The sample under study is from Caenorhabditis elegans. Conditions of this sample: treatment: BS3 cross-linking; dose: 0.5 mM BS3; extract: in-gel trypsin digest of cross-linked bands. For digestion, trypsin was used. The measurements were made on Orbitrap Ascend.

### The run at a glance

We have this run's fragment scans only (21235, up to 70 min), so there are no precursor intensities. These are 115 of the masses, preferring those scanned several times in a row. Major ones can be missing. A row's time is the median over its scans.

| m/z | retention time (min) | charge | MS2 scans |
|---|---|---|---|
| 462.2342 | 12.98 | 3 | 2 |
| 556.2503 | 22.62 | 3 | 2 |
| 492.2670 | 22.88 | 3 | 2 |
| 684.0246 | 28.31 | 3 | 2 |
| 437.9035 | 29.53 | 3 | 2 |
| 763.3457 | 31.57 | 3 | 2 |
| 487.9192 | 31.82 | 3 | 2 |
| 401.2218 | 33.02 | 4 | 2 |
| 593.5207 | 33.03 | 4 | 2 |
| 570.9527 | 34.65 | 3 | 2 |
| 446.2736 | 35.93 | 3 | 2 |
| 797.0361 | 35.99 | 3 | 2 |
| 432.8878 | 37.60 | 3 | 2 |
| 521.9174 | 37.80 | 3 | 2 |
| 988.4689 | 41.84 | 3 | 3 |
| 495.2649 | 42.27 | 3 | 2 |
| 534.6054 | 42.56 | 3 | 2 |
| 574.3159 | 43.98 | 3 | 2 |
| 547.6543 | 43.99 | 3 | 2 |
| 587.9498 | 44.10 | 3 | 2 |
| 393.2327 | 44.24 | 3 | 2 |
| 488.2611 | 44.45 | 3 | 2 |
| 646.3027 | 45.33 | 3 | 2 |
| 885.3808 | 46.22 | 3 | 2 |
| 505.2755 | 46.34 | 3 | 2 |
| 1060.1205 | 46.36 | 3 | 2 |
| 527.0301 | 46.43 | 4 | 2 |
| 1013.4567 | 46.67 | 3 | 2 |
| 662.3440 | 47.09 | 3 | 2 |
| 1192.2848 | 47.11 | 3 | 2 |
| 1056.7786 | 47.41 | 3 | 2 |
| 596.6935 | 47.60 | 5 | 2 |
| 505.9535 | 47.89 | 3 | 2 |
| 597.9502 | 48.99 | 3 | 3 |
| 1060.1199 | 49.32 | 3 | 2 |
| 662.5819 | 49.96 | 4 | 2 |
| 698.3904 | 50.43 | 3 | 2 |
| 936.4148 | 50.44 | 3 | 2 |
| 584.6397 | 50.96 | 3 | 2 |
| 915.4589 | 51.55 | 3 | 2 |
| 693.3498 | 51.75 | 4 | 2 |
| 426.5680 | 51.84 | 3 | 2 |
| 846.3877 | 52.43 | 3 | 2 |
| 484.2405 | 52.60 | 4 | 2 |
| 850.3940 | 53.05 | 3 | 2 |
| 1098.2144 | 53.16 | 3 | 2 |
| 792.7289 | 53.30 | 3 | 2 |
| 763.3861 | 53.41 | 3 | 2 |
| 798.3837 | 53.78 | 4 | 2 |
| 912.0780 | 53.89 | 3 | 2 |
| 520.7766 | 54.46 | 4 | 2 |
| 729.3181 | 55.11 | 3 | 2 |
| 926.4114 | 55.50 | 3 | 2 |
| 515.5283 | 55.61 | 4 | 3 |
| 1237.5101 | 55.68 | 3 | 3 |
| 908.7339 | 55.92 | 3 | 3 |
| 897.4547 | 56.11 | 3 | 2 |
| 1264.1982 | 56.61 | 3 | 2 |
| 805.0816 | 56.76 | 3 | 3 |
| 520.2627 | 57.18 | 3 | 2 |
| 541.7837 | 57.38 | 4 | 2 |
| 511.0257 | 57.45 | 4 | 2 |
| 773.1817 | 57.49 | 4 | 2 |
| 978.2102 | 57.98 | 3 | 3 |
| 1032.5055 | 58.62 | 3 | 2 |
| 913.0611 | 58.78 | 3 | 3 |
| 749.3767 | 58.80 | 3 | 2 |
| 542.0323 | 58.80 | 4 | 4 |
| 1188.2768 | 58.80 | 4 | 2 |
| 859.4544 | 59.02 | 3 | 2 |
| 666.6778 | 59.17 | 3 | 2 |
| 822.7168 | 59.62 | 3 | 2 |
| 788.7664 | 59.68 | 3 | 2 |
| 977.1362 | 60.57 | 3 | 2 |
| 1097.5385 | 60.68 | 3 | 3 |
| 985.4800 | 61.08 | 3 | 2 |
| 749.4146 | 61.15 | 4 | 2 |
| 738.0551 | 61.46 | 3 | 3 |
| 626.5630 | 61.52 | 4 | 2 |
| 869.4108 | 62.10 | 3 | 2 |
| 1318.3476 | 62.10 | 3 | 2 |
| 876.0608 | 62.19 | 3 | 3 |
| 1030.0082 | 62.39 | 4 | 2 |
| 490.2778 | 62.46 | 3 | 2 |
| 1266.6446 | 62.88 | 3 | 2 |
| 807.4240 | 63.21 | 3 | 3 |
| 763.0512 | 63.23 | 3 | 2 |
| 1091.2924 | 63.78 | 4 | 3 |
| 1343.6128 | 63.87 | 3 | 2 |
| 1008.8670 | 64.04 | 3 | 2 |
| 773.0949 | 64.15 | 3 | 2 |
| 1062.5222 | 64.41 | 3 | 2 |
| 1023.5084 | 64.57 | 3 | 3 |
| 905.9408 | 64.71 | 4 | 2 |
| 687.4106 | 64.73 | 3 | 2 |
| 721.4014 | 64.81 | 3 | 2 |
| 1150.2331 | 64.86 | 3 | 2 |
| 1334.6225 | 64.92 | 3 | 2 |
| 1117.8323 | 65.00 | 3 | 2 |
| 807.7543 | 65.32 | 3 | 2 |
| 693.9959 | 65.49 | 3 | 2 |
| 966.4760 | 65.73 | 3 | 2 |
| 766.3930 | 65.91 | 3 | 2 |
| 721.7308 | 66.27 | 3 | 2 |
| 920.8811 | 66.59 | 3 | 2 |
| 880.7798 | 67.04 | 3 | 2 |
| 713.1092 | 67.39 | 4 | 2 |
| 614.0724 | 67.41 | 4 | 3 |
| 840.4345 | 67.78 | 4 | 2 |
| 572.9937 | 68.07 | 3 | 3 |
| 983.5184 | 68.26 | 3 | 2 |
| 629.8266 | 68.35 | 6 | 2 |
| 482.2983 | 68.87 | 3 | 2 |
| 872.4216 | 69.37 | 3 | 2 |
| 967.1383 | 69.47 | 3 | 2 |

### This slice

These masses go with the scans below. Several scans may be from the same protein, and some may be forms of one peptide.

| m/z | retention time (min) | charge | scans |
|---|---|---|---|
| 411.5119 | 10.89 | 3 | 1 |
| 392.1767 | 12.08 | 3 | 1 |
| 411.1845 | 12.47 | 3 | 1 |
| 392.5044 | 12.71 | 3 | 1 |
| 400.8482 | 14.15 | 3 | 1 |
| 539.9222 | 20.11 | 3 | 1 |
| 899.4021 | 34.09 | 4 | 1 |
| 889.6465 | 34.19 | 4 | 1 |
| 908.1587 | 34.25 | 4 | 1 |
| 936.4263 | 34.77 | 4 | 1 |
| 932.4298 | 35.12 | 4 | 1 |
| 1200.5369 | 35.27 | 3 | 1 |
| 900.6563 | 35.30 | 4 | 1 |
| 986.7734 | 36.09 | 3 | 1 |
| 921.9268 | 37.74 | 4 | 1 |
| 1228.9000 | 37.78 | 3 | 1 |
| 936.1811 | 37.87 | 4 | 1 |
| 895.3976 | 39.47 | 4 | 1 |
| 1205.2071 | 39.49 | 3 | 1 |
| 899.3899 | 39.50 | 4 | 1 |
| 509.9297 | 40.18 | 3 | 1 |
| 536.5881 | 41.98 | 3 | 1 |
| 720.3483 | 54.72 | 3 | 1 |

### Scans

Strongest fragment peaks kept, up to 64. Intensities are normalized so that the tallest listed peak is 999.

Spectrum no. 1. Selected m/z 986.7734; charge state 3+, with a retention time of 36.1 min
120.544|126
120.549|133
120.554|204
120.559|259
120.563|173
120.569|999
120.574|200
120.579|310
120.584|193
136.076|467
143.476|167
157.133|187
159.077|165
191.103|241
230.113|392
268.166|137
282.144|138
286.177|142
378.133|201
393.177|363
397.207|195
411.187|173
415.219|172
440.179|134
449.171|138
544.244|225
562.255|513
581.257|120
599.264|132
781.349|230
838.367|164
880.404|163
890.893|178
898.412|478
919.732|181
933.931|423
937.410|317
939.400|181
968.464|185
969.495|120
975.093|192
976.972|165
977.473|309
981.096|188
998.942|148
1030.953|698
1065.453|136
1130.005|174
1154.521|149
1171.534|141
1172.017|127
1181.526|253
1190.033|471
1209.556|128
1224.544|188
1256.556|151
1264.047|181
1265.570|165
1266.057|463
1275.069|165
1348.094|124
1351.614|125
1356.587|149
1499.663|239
Proposed peptides:
#1 ALTEM[+15.9949]PDYQAADERPNNQPTTSTYGTA (confidence 0.90)
Peak assignments:
y2 +TA 191.103
y4 +YG 411.187
y6 +ST 599.264
y9 +PTT 898.412
y13 1351.614
b3 +ALT 286.177
b4 +E 415.219
b5 +M[+15.9949] 562.255
b9 1065.453
b18^2 1030.953
b20^2 +PT 1130.005
y3-H2O 230.113
y4-H2O 393.177
y6-H2O 581.257
y9-H2O 880.404
y22-H2O^2 1190.033
y23-NH3^2 1264.047
b3-H2O 268.166
b4-H2O 397.207
b5-H2O 544.244
b21-NH3^2 1172.017
b23-H2O^2 1265.570
b23-NH3^2 1266.057
a2 157.133
precursor-NH3^3 981.096
int GT 159.077
int TEM[+15.9949] 378.133
imm Y 136.076

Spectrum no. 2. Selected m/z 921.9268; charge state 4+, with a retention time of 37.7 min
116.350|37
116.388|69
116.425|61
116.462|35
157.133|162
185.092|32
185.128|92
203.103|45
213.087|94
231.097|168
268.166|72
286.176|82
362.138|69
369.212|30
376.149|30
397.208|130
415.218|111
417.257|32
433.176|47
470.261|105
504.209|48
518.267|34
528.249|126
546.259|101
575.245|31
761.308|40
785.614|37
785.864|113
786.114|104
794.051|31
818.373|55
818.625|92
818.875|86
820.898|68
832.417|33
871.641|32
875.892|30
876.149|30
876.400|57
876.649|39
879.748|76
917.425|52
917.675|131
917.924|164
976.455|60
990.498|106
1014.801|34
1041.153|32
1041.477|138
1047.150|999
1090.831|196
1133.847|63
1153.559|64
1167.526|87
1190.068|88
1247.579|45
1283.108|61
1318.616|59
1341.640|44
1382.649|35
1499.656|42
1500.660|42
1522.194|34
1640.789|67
Proposed peptides:
#1 ALTEMPDYQAADERPNNQPTTSTYGTANTENRK (confidence 0.99)
Peak assignments:
y3 +NRK 417.257
y9 990.498
y10 +Y 1153.559
y12 +ST 1341.640
y15 +PTT 1640.789
y15^2 820.898
y21^2 1190.068
y22^2 +D 1247.579
y23^2 +A 1283.108
y24^2 +A 1318.616
y25^2 +Q 1382.649
y26^3 +Y 976.455
y27^3 +D 1014.801
y28^3 +P 1047.150
y29^3 +M 1090.831
y30^3 +E 1133.847
y31^3 +T 1167.526
y31^4 875.892
b2 +AL 185.128
b3 +T 286.176
b4 +E 415.218
b5 +M 546.259
b3-H2O 268.166
b4-H2O 397.208
b5-H2O 528.249
a2 157.133
a5 518.267
precursor-H2O^4 917.425
precursor-NH3^4 917.675
int PD-CO 185.092
int TT 203.103
int PD 213.087
int TE 231.097
int TEM 362.138
int PDY 376.149
int PDYQ 504.209
int PDYQA 575.245
y31^4+i 876.149
y31^4+2i 876.400
y31^4+3i 876.649
precursor-NH3^4+i 917.924

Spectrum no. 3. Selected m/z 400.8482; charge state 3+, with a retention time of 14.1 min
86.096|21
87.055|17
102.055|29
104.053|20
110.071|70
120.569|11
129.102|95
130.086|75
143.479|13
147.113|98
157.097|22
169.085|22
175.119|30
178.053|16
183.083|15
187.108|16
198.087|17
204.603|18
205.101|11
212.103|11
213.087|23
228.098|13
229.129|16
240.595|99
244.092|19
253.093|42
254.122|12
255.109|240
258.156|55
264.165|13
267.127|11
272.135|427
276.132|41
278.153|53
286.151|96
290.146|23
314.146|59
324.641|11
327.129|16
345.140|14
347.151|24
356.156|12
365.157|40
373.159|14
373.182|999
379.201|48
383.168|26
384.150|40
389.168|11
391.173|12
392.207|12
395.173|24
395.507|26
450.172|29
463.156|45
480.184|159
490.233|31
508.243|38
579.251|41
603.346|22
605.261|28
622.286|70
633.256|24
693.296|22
Proposed peptides:
#1 [+26.0157]-SNHDVNETMK (confidence 0.85)
Peak assignments:
y1 +K 147.113
y2 +M 278.153
y3 +T 379.201
y4 +E 508.243
y5 +N 622.286
b2 +[+26.0157]-SN 228.098
b3 +H 365.157
b3^2 183.083
b4 +D 480.184
b4^2 240.595
b5 +V 579.251
b6 +N 693.296
b6^2 347.151
y1-H2O 129.102
y1-NH3 130.086
y4-H2O 490.233
y5-NH3 605.261
b4-NH3 463.156
precursor-NH3^3 395.173
int NET-H2O 327.129
int NET 345.140
imm N 87.055
imm E 102.055
imm M 104.053
imm H 110.071
precursor-NH3^3+i 395.507

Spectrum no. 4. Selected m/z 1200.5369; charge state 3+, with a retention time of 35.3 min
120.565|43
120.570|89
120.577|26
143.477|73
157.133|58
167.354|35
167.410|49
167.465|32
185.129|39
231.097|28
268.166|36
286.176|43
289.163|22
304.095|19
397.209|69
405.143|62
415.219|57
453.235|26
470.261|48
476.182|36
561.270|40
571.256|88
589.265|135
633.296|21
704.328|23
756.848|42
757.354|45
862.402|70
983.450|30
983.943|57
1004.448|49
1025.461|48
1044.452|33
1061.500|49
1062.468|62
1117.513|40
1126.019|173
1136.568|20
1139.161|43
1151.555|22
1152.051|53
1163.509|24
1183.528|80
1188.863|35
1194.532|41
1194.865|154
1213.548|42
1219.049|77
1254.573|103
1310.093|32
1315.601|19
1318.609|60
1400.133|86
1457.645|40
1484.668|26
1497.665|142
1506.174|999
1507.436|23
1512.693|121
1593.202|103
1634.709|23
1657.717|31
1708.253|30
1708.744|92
Proposed peptides: no reliable match

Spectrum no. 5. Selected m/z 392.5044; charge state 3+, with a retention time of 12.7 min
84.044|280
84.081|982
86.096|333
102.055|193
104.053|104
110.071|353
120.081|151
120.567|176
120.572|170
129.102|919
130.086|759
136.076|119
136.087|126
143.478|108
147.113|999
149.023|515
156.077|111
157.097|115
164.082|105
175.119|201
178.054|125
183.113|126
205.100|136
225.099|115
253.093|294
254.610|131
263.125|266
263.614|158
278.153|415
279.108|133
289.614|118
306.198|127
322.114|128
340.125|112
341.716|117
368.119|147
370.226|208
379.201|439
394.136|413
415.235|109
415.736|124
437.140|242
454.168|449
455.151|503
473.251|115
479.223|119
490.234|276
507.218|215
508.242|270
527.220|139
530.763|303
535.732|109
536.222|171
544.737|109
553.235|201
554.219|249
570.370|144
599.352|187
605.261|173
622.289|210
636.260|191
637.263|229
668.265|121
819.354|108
Relative to scan 3, this peptide measures about 25.03 Da lighter. The peaks in common include that scan's y1, y2, y3, y4 and y5. Shifted by that mass: that scan's b3 to 340.125, b4 to 455.151, b5 to 554.219, b6 to 668.265.
Proposed peptides:
#1 SN[+0.9840]HDVNETMK (confidence 0.98)
Peak assignments:
y1 +K 147.113
y2 +M 278.153
y3 +T 379.201
y4 +E 508.242
y5 +N 622.289
y9^2 544.737
b3 +SN[+0.9840]H 340.125
b4 +D 455.151
b5 +V 554.219
b6 +N 668.265
y1-H2O 129.102
y1-NH3 130.086
y4-H2O 490.234
y5-NH3 605.261
y7-NH3 819.354
y9-H2O^2 535.732
y9-NH3^2 536.222
b3-H2O 322.114
b4-H2O 437.140
int N[+0.9840]HD 368.119
imm E-H2O 84.044
imm K-NH3 84.081
imm E 102.055
imm M 104.053
imm H 110.071

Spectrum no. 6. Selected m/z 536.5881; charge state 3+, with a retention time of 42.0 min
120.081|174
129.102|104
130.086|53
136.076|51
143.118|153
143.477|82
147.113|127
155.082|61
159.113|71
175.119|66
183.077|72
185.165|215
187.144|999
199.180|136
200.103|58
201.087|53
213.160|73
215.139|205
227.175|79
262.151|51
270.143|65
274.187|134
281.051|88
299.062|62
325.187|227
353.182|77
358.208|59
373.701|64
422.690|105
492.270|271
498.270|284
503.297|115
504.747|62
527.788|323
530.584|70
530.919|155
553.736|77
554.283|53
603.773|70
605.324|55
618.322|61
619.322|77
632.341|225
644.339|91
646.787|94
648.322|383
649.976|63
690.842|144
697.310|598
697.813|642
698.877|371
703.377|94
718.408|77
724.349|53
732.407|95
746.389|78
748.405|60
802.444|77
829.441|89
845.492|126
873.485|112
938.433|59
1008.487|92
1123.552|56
Proposed peptides:
#1 TLTSVFDYRS[+79.9663]PNK (confidence 0.99)
Peak assignments:
y1 +K 147.113
y3 +PN 358.208
y6^2 +YRS[+79.9663] 422.690
y8^2 +FD 553.736
y10^2 +SV 646.787
y11^2 +T 697.310
b2 +TL 215.139
y1-H2O 129.102
y1-NH3 130.086
y6-H3PO4 746.389
y6-H3PO4^2 373.701
y8-H3PO4 1008.487
y8-H3PO4^2 504.747
y9-H3PO4^2 554.283
y11-H3PO4^2 648.322
a2 187.144
precursor-H2O^3 530.584
imm F 120.081
imm Y 136.076
y11^2+i 697.813

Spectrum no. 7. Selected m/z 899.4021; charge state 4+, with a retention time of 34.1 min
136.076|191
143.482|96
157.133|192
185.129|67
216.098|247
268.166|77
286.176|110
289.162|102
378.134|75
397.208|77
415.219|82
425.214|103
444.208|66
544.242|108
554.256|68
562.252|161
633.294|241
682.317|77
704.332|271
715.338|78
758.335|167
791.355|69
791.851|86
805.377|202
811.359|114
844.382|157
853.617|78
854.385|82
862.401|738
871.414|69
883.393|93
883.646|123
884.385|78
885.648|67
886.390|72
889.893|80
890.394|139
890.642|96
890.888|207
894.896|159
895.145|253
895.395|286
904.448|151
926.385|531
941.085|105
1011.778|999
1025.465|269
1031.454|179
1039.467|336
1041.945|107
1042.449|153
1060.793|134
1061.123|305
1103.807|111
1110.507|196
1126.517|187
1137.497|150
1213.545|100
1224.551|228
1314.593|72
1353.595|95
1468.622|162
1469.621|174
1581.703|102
Proposed peptides: no reliable match

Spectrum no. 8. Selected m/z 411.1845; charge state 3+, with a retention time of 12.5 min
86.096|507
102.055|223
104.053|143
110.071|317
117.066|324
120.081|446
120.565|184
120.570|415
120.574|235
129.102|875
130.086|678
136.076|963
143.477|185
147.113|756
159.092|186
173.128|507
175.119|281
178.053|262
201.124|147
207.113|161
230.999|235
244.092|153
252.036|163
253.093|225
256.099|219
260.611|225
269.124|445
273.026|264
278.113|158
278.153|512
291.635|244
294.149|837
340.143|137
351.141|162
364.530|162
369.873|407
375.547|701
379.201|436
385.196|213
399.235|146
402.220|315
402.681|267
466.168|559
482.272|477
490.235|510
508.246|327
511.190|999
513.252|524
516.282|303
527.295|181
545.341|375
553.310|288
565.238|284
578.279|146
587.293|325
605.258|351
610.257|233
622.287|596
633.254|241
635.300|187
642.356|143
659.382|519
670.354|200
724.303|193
Proposed peptides:
#1 [+57.0215]-SNHDVNETMK (confidence 0.40)
#2 SNH[+57.0215]DVNETMK (confidence 0.25)
#3 SNHD[+57.0215]VNETMK (confidence 0.10)
Same sequence; the site is what is uncertain.
Peak assignments for the first candidate:
y1 +K 147.113
y2 +M 278.153
y3 +T 379.201
y4 +E 508.246
y5 +N 622.287
b4 511.190
b4^2 256.099
b5 +V 610.257
b6 +N 724.303
y1-H2O 129.102
y1-NH3 130.086
y4-H2O 490.235
y5-NH3 605.258
a1 117.066
imm E 102.055
imm M 104.053
imm H 110.071

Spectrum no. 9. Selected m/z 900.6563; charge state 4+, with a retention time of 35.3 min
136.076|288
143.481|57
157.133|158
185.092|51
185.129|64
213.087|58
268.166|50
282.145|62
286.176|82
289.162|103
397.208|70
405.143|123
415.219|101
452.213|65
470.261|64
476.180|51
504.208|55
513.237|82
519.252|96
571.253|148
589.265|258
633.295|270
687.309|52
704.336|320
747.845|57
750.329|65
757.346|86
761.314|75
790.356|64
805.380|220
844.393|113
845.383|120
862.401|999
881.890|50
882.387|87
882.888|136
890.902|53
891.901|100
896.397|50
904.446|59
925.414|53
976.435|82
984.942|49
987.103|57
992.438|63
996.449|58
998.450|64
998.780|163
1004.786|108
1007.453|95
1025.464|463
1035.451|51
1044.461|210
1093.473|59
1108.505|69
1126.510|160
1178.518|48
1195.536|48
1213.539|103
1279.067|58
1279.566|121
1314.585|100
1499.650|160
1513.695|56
Proposed peptides: no peptide assigned

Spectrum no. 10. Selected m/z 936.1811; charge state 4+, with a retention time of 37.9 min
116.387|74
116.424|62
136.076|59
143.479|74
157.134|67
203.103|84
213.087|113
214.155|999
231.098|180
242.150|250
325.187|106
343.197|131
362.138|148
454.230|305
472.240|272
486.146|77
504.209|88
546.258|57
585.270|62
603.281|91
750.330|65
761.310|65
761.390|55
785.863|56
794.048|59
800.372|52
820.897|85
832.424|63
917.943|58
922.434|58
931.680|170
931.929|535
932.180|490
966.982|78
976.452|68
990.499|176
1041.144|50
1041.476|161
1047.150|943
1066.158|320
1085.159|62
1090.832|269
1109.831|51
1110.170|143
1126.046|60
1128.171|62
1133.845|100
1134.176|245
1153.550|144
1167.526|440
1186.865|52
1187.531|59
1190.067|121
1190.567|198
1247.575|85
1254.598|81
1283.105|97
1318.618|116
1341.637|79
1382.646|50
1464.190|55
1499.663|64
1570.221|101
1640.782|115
Against scan 2, the neutral mass is about 57.02 Da heavier. Recurring here: scan 2's y23^2, y24^2, y25^2, y26^3, y28^3, y29^3, y30^3 and y31^3. Moved by the same mass: scan 2's b2 to 242.150, b3 to 343.197, b4 to 472.240, b5 to 603.281.
Proposed peptides:
#1 [+57.0215]-ALTEMPDYQAADERPNNQPTTSTYGTANTENRK (confidence 0.70)
Peak assignments:
y6 761.390
y7 +A 832.424
y9 +GT 990.499
y10 +Y 1153.550
y11 +T 1254.598
y12 +S 1341.637
y15 +PTT 1640.782
y15^2 820.897
y21^2 1190.067
y22^2 +D 1247.575
y23^2 +A 1283.105
y24^2 +A 1318.618
y25^2 +Q 1382.646
y26^2 +Y 1464.190
y26^3 976.452
y28^2 +PD 1570.221
y28^3 1047.150
y29^3 +M 1090.832
y30^3 +E 1133.845
y31^3 +T 1167.526
b2 +[+57.0215]-AL 242.150
b3 +T 343.197
b4 +E 472.240
b5 +M 603.281
b3-H2O 325.187
b4-H2O 454.230
b5-H2O 585.270
a2 214.155
precursor-H2O^4 931.680
precursor-NH3^4 931.929
int TT 203.103
int PD 213.087
int TE 231.098
int TEM 362.138
int PDYQ 504.209
imm Y 136.076
precursor-NH3^4+i 932.180
y30^3+i 1134.176
y21^2+i 1190.567

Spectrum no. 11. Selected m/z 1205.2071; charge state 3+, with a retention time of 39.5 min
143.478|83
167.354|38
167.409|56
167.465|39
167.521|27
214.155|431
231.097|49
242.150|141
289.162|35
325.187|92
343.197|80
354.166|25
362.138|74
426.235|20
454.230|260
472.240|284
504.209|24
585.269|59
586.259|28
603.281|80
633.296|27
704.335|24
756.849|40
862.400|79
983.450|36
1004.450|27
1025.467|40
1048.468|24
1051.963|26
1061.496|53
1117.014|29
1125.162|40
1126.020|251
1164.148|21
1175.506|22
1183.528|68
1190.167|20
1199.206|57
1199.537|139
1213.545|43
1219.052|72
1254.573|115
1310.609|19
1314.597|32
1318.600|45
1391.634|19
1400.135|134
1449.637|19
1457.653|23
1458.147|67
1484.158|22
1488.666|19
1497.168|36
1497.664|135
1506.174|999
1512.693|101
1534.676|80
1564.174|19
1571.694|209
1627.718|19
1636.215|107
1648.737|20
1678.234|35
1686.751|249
Proposed peptides:
#1 [+57.0215]-ALTEMPDYQAADERPNNQPTTSTYGTANTENR (confidence 0.70)
Peak assignments:
y2 +NR 289.162
y5 +NTE 633.296
y6 +A 704.335
y8 +GT 862.400
y9 +Y 1025.467
y11 +ST 1213.545
y12 +T 1314.597
y14 +PT 1512.693
y14^2 756.849
y18^2 983.450
y19^2 +R 1061.496
y20^2 +E 1126.020
y21^2 +D 1183.528
y22^2 +A 1219.052
y23^2 +A 1254.573
y24^2 +Q 1318.600
y25^2 +Y 1400.135
y26^2 +D 1457.653
y27^2 +P 1506.174
y28^2 +M 1571.694
y29^2 +E 1636.215
y30^2 +T 1686.751
b2 +[+57.0215]-AL 242.150
b3 +T 343.197
b4 +E 472.240
b5 +M 603.281
b14 1648.737
y20-H2O^2 1117.014
y27-H2O^2 1497.168
y27-NH3^2 1497.664
y30-NH3^2 1678.234
b3-H2O 325.187
b4-H2O 454.230
b5-H2O 585.269
a2 214.155
precursor-H2O^3 1199.206
precursor-NH3^3 1199.537
int TE 231.097
int TEM 362.138
int PDYQ 504.209
y26^2+i 1458.147

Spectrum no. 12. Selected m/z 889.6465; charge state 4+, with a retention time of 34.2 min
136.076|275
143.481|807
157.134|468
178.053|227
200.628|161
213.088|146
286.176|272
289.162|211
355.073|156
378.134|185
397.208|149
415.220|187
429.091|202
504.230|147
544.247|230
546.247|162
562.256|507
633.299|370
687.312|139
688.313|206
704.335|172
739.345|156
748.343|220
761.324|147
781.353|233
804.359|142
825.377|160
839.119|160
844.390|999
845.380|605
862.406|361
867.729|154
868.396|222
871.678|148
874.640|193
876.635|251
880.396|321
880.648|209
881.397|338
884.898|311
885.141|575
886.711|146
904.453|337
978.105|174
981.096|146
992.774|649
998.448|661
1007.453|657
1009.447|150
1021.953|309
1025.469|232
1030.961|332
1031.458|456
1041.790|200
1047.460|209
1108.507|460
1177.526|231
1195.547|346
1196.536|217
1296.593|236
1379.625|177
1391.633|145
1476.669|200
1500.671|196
Proposed peptides: no reliable match

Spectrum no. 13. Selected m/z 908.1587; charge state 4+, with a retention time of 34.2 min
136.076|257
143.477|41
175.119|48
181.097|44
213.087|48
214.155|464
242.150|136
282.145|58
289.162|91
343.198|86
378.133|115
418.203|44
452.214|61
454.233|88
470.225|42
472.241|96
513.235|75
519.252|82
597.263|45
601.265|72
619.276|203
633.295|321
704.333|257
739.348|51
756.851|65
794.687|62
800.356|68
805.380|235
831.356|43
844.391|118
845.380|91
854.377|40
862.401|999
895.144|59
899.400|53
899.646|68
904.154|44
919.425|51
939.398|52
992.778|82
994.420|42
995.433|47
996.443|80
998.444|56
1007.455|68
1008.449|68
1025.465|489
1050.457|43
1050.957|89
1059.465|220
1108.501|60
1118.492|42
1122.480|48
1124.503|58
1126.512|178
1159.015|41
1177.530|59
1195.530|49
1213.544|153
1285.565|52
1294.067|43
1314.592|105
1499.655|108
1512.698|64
Proposed peptides:
#1 [+57.0215]-ALTEM[+15.9949]PDYQAADERPNNQPTTSTYGTANTENR (confidence 0.70)
Peak assignments:
y1 +R 175.119
y2 +N 289.162
y3 +E 418.203
y4 +T 519.252
y5 +N 633.295
y6 +A 704.333
y7 +T 805.380
y8 +G 862.401
y9 +Y 1025.465
y9^2 513.235
y10 +T 1126.512
y11 +S 1213.544
y12 +T 1314.592
y14 +PT 1512.698
y14^2 756.851
b2 +[+57.0215]-AL 242.150
b3 +T 343.198
b4 +E 472.241
b5 +M[+15.9949] 619.276
b7 +PD 831.356
b8 +Y 994.420
b9 +Q 1122.480
b17^2 995.433
b18^2 +Q 1059.465
y8-H2O 844.391
y8-NH3 845.380
y9-H2O 1007.455
y10-H2O 1108.501
y11-H2O 1195.530
b4-H2O 454.233
b5-H2O 601.265
b18-H2O^2 1050.457
b18-NH3^2 1050.957
b23-H2O^2 1294.067
a2 214.155
int PD 213.087
int TEM[+15.9949] 378.133
imm Y 136.076
y9-H2O+i 1008.449

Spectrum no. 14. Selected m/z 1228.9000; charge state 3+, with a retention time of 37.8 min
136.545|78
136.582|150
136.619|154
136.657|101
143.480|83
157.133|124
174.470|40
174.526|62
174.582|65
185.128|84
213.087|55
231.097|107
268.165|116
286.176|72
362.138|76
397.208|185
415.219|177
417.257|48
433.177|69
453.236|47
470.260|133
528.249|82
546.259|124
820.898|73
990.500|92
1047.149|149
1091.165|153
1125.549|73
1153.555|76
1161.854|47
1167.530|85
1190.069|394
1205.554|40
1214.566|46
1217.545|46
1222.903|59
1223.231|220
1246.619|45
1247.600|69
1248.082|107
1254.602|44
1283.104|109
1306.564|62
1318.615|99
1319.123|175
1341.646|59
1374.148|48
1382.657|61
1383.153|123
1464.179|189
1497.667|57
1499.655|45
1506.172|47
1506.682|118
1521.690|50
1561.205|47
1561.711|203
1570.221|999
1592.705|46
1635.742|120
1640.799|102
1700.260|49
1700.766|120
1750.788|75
The same neutral mass as scan 2, in a different charge state and at about the same time. Shared peaks include that scan's y12, y15, y15^2, y21^2, y23^2, y24^2, y25^2 and y31^3.
Proposed peptides:
#1 ALTEMPDYQAADERPNNQPTTSTYGTANTENRK (confidence 0.99)
Peak assignments:
y3 +NRK 417.257
y9 990.500
y10 +Y 1153.555
y11 +T 1254.602
y12 +S 1341.646
y15 +PTT 1640.799
y15^2 820.898
y20^2 1125.549
y21^2 +E 1190.069
y23^2 +AD 1283.104
y24^2 +A 1318.615
y25^2 +Q 1382.657
y26^2 +Y 1464.179
y27^2 +D 1521.690
y29^2 +MP 1635.742
y30^2 +E 1700.260
y31^2 +T 1750.788
y31^3 1167.530
b2 +AL 185.128
b3 +T 286.176
b4 +E 415.219
b5 +M 546.259
b12 1306.564
y25-NH3^2 1374.148
b3-H2O 268.165
b4-H2O 397.208
b5-H2O 528.249
b29-H2O^2 1561.205
a2 157.133
precursor-H2O^3 1222.903
precursor-NH3^3 1223.231
int PD 213.087
int TE 231.097
int TEM 362.138
y24^2+i 1319.123
y25^2+i 1383.153
y30^2+i 1700.766

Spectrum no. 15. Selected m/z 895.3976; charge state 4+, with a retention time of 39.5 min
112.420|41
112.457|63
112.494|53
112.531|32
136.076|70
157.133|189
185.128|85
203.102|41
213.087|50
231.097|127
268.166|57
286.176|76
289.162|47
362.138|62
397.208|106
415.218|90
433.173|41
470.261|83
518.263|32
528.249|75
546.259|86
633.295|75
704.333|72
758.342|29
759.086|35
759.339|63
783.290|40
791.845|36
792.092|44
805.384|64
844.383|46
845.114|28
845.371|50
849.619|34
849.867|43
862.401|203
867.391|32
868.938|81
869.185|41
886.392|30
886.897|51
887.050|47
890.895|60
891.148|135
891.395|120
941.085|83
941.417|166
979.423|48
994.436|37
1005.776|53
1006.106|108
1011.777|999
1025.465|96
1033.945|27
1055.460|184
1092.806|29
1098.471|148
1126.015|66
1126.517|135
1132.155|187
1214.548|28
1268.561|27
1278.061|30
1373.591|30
Proposed peptides:
#1 ALTEMPDYQAADERPNNQPTTSTYGTANTENR plus a sodium ion in place of a proton (+21.982 Da), site not determined (confidence 0.40)
Peak assignments:
y2 +NR 289.162
y5 +NTE 633.295
y6 +A 704.333
y7 +T 805.384
y8 +G 862.401
y9 +Y 1025.465
y10 +T 1126.517
y20^2 1126.015
y25^3 941.085
y26^3 +D 979.423
y27^3 +P 1011.777
y28^3 +M 1055.460
y29^3 +E 1098.471
y30^3 +T 1132.155
b2 +AL 185.128
b3 +T 286.176
b4 +E 415.218
b5 +M 546.259
b7 +PD 758.342
b18^2 1033.945
y8-H2O 844.383
y8-NH3 845.371
b3-H2O 268.166
b4-H2O 397.208
b5-H2O 528.249
b23-H2O^2 1268.561
a2 157.133
a5 518.263
precursor-H2O^4 890.895
precursor-NH3^4 891.148
int TT 203.102
int PD 213.087
int TE 231.097
int TEM 362.138
imm Y 136.076
precursor-NH3^4+i 891.395
y25^3+i 941.417

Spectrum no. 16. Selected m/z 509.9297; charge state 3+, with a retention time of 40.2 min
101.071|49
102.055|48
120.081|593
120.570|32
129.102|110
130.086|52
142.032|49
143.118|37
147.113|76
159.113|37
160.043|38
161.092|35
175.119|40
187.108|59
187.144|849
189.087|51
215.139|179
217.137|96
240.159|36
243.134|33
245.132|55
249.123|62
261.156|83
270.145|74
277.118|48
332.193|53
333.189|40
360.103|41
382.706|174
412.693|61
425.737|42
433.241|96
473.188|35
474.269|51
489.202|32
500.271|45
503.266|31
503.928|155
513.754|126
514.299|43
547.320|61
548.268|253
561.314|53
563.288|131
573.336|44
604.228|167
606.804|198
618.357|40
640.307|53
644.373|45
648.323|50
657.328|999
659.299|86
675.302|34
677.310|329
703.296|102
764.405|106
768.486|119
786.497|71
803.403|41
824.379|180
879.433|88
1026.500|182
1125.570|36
Relative to scan 6, the neutral mass is about 79.98 Da lighter. Shared peaks include scan 6's b2 and y1. Moved by the same mass, divided by the ion's charge: scan 6's y6^2 to 382.706, y8^2 to 513.754, y10^2 to 606.804, y11^2 to 657.328.
Proposed peptides:
#1 TLTSVFDYRSPNK (confidence 0.99)
Peak assignments:
y1 +K 147.113
y2 +N 261.156
y6 764.405
y6^2 382.706
y7 +D 879.433
y8 +F 1026.500
y8^2 513.754
y9 +V 1125.570
y9^2 563.288
y10^2 +S 606.804
y11^2 +T 657.328
b2 +TL 215.139
y1-H2O 129.102
y1-NH3 130.086
y11-H2O^2 648.323
a2 187.144
precursor-H2O^3 503.928
int SV-CO 159.113
int TS-CO 161.092
int SV 187.108
int TS 189.087
imm F 120.081
Probable co-eluting peptide: MLEDDVFEDTANK, charge 3, m/z 509.56; its peaks: b2 245.132, y3 332.193, y4 433.241, b4 489.202, y5 548.268, b5 604.228, y6 677.310, b6 703.296, y7 824.379

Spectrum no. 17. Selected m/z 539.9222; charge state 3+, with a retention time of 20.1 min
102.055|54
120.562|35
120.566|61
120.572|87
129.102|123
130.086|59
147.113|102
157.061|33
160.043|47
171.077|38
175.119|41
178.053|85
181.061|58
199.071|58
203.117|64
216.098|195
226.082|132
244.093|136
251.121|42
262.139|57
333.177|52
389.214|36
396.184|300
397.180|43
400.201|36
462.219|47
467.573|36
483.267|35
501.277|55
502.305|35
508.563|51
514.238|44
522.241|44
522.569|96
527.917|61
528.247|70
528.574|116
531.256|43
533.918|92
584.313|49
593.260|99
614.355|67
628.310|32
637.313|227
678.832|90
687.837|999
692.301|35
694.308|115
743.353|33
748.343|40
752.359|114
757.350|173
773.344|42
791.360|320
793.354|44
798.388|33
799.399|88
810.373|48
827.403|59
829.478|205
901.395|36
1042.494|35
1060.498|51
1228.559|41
Proposed peptides:
#1 NETGRPATPTMEADK (confidence 0.99)
Peak assignments:
y1 +K 147.113
y2 +D 262.139
y3 +A 333.177
y4 +E 462.219
y5 +M 593.260
y6 +T 694.308
y7 +P 791.360
y7^2 396.184
y10 +PAT 1060.498
y12^2 +GR 637.313
y13^2 +T 687.837
y14^2 +E 752.359
b2 +NE 244.093
b8 827.403
y1-H2O 129.102
y1-NH3 130.086
y7-H2O 773.344
y10-H2O 1042.494
y10-NH3^2 522.241
y12-H2O^2 628.310
y13-H2O^2 678.832
y14-H2O^2 743.353
b2-H2O 226.082
b8-NH3 810.373
a2 216.098
precursor-H2O^3 533.918
imm E 102.055

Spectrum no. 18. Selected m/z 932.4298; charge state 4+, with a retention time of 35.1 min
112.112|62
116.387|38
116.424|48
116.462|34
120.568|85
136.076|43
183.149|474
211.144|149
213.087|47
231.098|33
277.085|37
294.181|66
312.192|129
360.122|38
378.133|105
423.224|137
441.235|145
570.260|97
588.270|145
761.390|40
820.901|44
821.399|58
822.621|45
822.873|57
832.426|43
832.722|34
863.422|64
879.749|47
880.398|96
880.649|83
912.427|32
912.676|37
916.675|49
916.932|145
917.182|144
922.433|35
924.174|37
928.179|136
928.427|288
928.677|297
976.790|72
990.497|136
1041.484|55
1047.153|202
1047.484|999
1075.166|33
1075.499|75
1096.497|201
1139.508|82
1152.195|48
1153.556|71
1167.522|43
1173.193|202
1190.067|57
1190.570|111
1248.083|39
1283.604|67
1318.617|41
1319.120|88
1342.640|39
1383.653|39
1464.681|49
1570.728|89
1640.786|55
Proposed peptides:
#1 [+26.0157]-ALTEM[+15.9949]PDYQAADERPNNQPTTSTYGTANTENRK (confidence 0.40)
Peak assignments:
y6 761.390
y7 +A 832.426
y9 +GT 990.497
y10 +Y 1153.556
y15 1640.786
y15^2 820.901
y21^2 1190.067
y24^2 +AAD 1318.617
y28^3 1047.153
b2 +[+26.0157]-AL 211.144
b3 +T 312.192
b4 +E 441.235
b5 +M[+15.9949] 588.270
b3-H2O 294.181
b4-H2O 423.224
b5-H2O 570.260
a2 183.149
precursor-NH3^4 928.179
int PD 213.087
int TE 231.098
int EM[+15.9949] 277.085
int M[+15.9949]PD 360.122
int TEM[+15.9949] 378.133
imm Y 136.076
y15^2+i 821.399
precursor-NH3^4+i 928.427
precursor-NH3^4+2i 928.677
y21^2+i 1190.570
y24^2+i 1319.120

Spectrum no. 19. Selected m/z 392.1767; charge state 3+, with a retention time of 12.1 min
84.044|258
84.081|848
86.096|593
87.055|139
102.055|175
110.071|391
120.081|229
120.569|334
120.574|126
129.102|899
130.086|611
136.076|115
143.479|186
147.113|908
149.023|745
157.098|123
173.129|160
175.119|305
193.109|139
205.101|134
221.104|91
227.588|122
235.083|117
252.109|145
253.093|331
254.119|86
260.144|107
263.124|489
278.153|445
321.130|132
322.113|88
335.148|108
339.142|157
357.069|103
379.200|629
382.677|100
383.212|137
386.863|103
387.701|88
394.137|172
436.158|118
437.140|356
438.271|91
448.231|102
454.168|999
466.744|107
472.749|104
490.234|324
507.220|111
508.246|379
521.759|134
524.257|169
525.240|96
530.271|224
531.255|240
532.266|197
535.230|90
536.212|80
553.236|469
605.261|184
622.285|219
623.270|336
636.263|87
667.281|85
Against scan 5, the neutral mass is about 0.98 Da lighter. Recurring here: that scan's y1, y2, y3, y4 and y5. Shifted by that mass: scan 5's b3 to 339.142, b4 to 454.168, b5 to 553.236, b6 to 667.281.
Proposed peptides:
#1 SNHDVNETMK (confidence 0.99)
Peak assignments:
y1 +K 147.113
y2 +M 278.153
y3 +T 379.200
y4 +E 508.246
y5 +N 622.285
b3 +SNH 339.142
b4 +D 454.168
b4^2 227.588
b5 +V 553.236
b6 +N 667.281
y1-H2O 129.102
y1-NH3 130.086
y2-H2O 260.144
y4-H2O 490.234
y5-NH3 605.261
b3-H2O 321.130
b3-NH3 322.113
b4-H2O 436.158
b4-NH3 437.140
b5-H2O 535.230
b5-NH3 536.212
a5 525.240
int NH 252.109
int HD 253.093
imm E-H2O 84.044
imm K-NH3 84.081
imm N 87.055
imm E 102.055
imm H 110.071

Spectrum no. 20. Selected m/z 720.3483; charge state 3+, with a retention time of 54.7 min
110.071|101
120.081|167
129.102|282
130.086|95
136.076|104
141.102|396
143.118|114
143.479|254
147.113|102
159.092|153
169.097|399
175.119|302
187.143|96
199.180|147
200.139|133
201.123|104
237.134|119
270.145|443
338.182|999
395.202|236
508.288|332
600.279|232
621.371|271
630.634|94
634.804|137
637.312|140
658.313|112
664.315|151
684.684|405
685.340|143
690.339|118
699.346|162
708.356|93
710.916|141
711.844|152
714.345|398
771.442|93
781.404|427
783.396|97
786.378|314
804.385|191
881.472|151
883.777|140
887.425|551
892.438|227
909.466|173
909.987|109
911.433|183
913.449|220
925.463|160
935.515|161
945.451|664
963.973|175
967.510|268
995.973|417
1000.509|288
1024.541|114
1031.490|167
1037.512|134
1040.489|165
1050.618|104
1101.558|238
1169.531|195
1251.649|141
Proposed peptides:
#1 PATPTM[+15.9949]EADKTLTSVFDYR (confidence 0.98)
Peak assignments:
y1 +R 175.119
y2 +Y 338.182
y4 +FD 600.279
y5 +V 699.346
y6 +S 786.378
y7 +T 887.425
y8 +L 1000.509
y9 +T 1101.558
y12^2 +ADK 708.356
y16^2 945.451
y16^3 630.634
y17^2 +T 995.973
y17^3 664.315
y18^2 +A 1031.490
b2 +PA 169.097
b3 +T 270.145
b17^2 911.433
y16-CH4SO^2 913.449
y17-CH4SO^2 963.973
a2 141.102
precursor-H2O^3 714.345
imm F 120.081
imm Y 136.076

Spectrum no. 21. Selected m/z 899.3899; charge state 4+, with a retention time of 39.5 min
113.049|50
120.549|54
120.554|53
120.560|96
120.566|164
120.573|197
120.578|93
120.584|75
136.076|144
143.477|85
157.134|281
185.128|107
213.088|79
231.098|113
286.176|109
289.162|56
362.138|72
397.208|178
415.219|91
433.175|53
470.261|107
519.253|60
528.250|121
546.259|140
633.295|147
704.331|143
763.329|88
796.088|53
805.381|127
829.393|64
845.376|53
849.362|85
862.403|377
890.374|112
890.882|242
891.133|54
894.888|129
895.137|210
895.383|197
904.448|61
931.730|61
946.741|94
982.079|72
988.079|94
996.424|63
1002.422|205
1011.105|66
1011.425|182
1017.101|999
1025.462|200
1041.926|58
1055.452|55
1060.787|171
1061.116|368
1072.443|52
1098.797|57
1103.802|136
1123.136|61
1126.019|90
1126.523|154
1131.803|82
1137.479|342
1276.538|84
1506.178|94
Proposed peptides:
#1 ALTEMPDYQAADERPNNQPTTSTYGTANTENR, carrying a calcium ion in place of two protons (+37.947 Da) at an undetermined site (confidence 0.40)
Peak assignments:
y2 +NR 289.162
y4 +TE 519.253
y5 +N 633.295
y6 +A 704.331
y7 +T 805.381
y8 +G 862.403
y9 +Y 1025.462
y10 +T 1126.523
y20^2 1126.019
y27^3 1017.101
y28^3 +M 1060.787
y29^3 +E 1103.802
y30^3 +T 1137.479
b2 +AL 185.128
b3 +T 286.176
b4 +E 415.219
b5 +M 546.259
b18^2 1041.926
y8-NH3 845.376
b4-H2O 397.208
b5-H2O 528.250
b23-H2O^2 1276.538
a2 157.134
precursor-H2O^4 894.888
precursor-NH3^4 895.137
int TE-H2O 213.088
int TE 231.098
int TEM 362.138
imm Y 136.076
precursor-NH3^4+i 895.383
y28^3+i 1061.116

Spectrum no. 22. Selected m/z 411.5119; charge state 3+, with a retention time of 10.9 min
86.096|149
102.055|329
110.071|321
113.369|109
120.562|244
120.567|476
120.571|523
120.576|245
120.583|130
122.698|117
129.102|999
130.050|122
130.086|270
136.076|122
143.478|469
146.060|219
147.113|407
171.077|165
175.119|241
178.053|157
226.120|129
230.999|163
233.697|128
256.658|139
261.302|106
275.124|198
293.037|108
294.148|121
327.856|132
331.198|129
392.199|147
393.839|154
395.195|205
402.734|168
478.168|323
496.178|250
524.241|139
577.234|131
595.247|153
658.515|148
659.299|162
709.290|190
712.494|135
Proposed peptides:
#1 [+42.0106]-SNHDVNETM[+15.9949]K (confidence 0.85)
Peak assignments:
y1 +K 147.113
y2 +M[+15.9949] 294.148
y3 +T 395.195
y4 +E 524.241
b1 +[+42.0106]-S 130.050
b4 +NHD 496.178
b5 +V 595.247
b6 +N 709.290
y1-H2O 129.102
y1-NH3 130.086
y3-CH4SO 331.198
b4-H2O 478.168
b5-H2O 577.234
a1 102.055
imm H 110.071

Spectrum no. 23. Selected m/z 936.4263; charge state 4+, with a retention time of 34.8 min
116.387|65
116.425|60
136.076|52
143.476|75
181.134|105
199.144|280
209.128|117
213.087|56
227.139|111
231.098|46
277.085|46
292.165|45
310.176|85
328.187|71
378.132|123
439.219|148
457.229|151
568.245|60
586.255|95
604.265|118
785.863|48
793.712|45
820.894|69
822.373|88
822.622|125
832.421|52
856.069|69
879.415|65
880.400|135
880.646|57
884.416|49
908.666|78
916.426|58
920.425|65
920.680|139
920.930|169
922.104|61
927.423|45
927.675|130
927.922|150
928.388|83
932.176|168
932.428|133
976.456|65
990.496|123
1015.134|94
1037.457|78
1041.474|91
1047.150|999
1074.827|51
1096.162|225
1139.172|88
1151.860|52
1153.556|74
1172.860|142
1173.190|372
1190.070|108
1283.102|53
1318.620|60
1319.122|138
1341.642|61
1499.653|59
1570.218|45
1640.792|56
Proposed peptides:
#1 [+42.0106]-ALTEM[+15.9949]PDYQAADERPNNQPTTSTYGTANTENRK (confidence 0.40)
Peak assignments:
y7 832.421
y9 +GT 990.496
y10 +Y 1153.556
y12 +ST 1341.642
y15 +PTT 1640.792
y15^2 820.894
y21^2 1190.070
y21^3 793.712
y23^2 +AD 1283.102
y24^2 +A 1318.620
y24^3 879.415
y25^3 +Q 922.104
y26^3 +Y 976.456
y28^2 +PD 1570.218
y28^3 1047.150
y29^3 +M[+15.9949] 1096.162
y30^3 +E 1139.172
y31^3 +T 1172.860
b2 +[+42.0106]-AL 227.139
b3 +T 328.187
b4 +E 457.229
b5 +M[+15.9949] 604.265
b3-H2O 310.176
b4-H2O 439.219
b5-H2O 586.255
a2 199.144
precursor-CH4SO^4 920.425
precursor-NH3^4 932.176
int PD 213.087
int TE 231.098
int EM[+15.9949] 277.085
int TEM[+15.9949] 378.132
imm Y 136.076
precursor-CH4SO^4+i 920.680
precursor-CH4SO^4+2i 920.930
precursor-NH3^4+i 932.428
y31^3+i 1173.190
y24^2+i 1319.122

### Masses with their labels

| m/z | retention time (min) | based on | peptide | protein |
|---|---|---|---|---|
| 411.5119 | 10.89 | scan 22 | [+42.0106]-SNHDVNETM[+15.9949]K | dpy-26 |
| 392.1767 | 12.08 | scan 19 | SNHDVNETMK | dpy-26 |
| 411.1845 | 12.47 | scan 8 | [+57.0215]-SNHDVNETMK (only a guess) | dpy-26, if the peptide is right |
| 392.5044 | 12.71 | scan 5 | SN[+0.9840]HDVNETMK | dpy-26 |
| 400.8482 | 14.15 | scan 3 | [+26.0157]-SNHDVNETMK | dpy-26 |
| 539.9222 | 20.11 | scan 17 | NETGRPATPTMEADK | dpy-26 |
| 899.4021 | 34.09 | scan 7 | not assigned | - |
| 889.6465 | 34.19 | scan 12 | not assigned | - |
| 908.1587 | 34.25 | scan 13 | [+57.0215]-ALTEM[+15.9949]PDYQAADERPNNQPTTSTYGTANTENR (uncertain) | dpy-26, if the peptide is right |
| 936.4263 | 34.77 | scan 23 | [+42.0106]-ALTEM[+15.9949]PDYQAADERPNNQPTTSTYGTANTENRK (only a guess) | dpy-26, if the peptide is right |
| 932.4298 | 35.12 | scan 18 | [+26.0157]-ALTEM[+15.9949]PDYQAADERPNNQPTTSTYGTANTENRK (only a guess) | dpy-26, if the peptide is right |
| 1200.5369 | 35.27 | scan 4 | not assigned | - |
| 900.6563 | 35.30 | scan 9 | not assigned | - |
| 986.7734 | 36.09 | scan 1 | ALTEM[+15.9949]PDYQAADERPNNQPTTSTYGTA | dpy-26 |
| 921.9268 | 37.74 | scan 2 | ALTEMPDYQAADERPNNQPTTSTYGTANTENRK | dpy-26 |
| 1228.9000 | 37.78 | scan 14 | ALTEMPDYQAADERPNNQPTTSTYGTANTENRK | dpy-26 |
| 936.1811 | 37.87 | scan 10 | [+57.0215]-ALTEMPDYQAADERPNNQPTTSTYGTANTENRK (uncertain) | dpy-26, if the peptide is right |
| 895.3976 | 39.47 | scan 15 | ALTEMPDYQAADERPNNQPTTSTYGTANTENR, carrying a sodium ion in place of a proton (+21.982 Da) at an undetermined site (only a guess) | dpy-26, if the peptide is right |
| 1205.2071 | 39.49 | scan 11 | [+57.0215]-ALTEMPDYQAADERPNNQPTTSTYGTANTENR (uncertain) | dpy-26, if the peptide is right |
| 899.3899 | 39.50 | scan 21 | ALTEMPDYQAADERPNNQPTTSTYGTANTENR and a calcium ion in place of two protons (+37.947 Da), position not fixed by the fragments (only a guess) | dpy-26, if the peptide is right |
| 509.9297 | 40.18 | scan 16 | TLTSVFDYRSPNK | dpy-26 |
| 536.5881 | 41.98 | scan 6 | TLTSVFDYRS[+79.9663]PNK | dpy-26 |
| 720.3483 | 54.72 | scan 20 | PATPTM[+15.9949]EADKTLTSVFDYR | dpy-26 |

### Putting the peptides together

- Scans 1, 2, 3, 5, 6, 14, 16, 17, 19, 20 and 22: 6 peptides of Condensin complex subunit dpy-26 (dpy-26, G5EGE9). These scans cover residues 1053-1123 of its 1263 residues. Scans 8, 10, 11, 13, 15, 18, 21 and 23 may belong here too.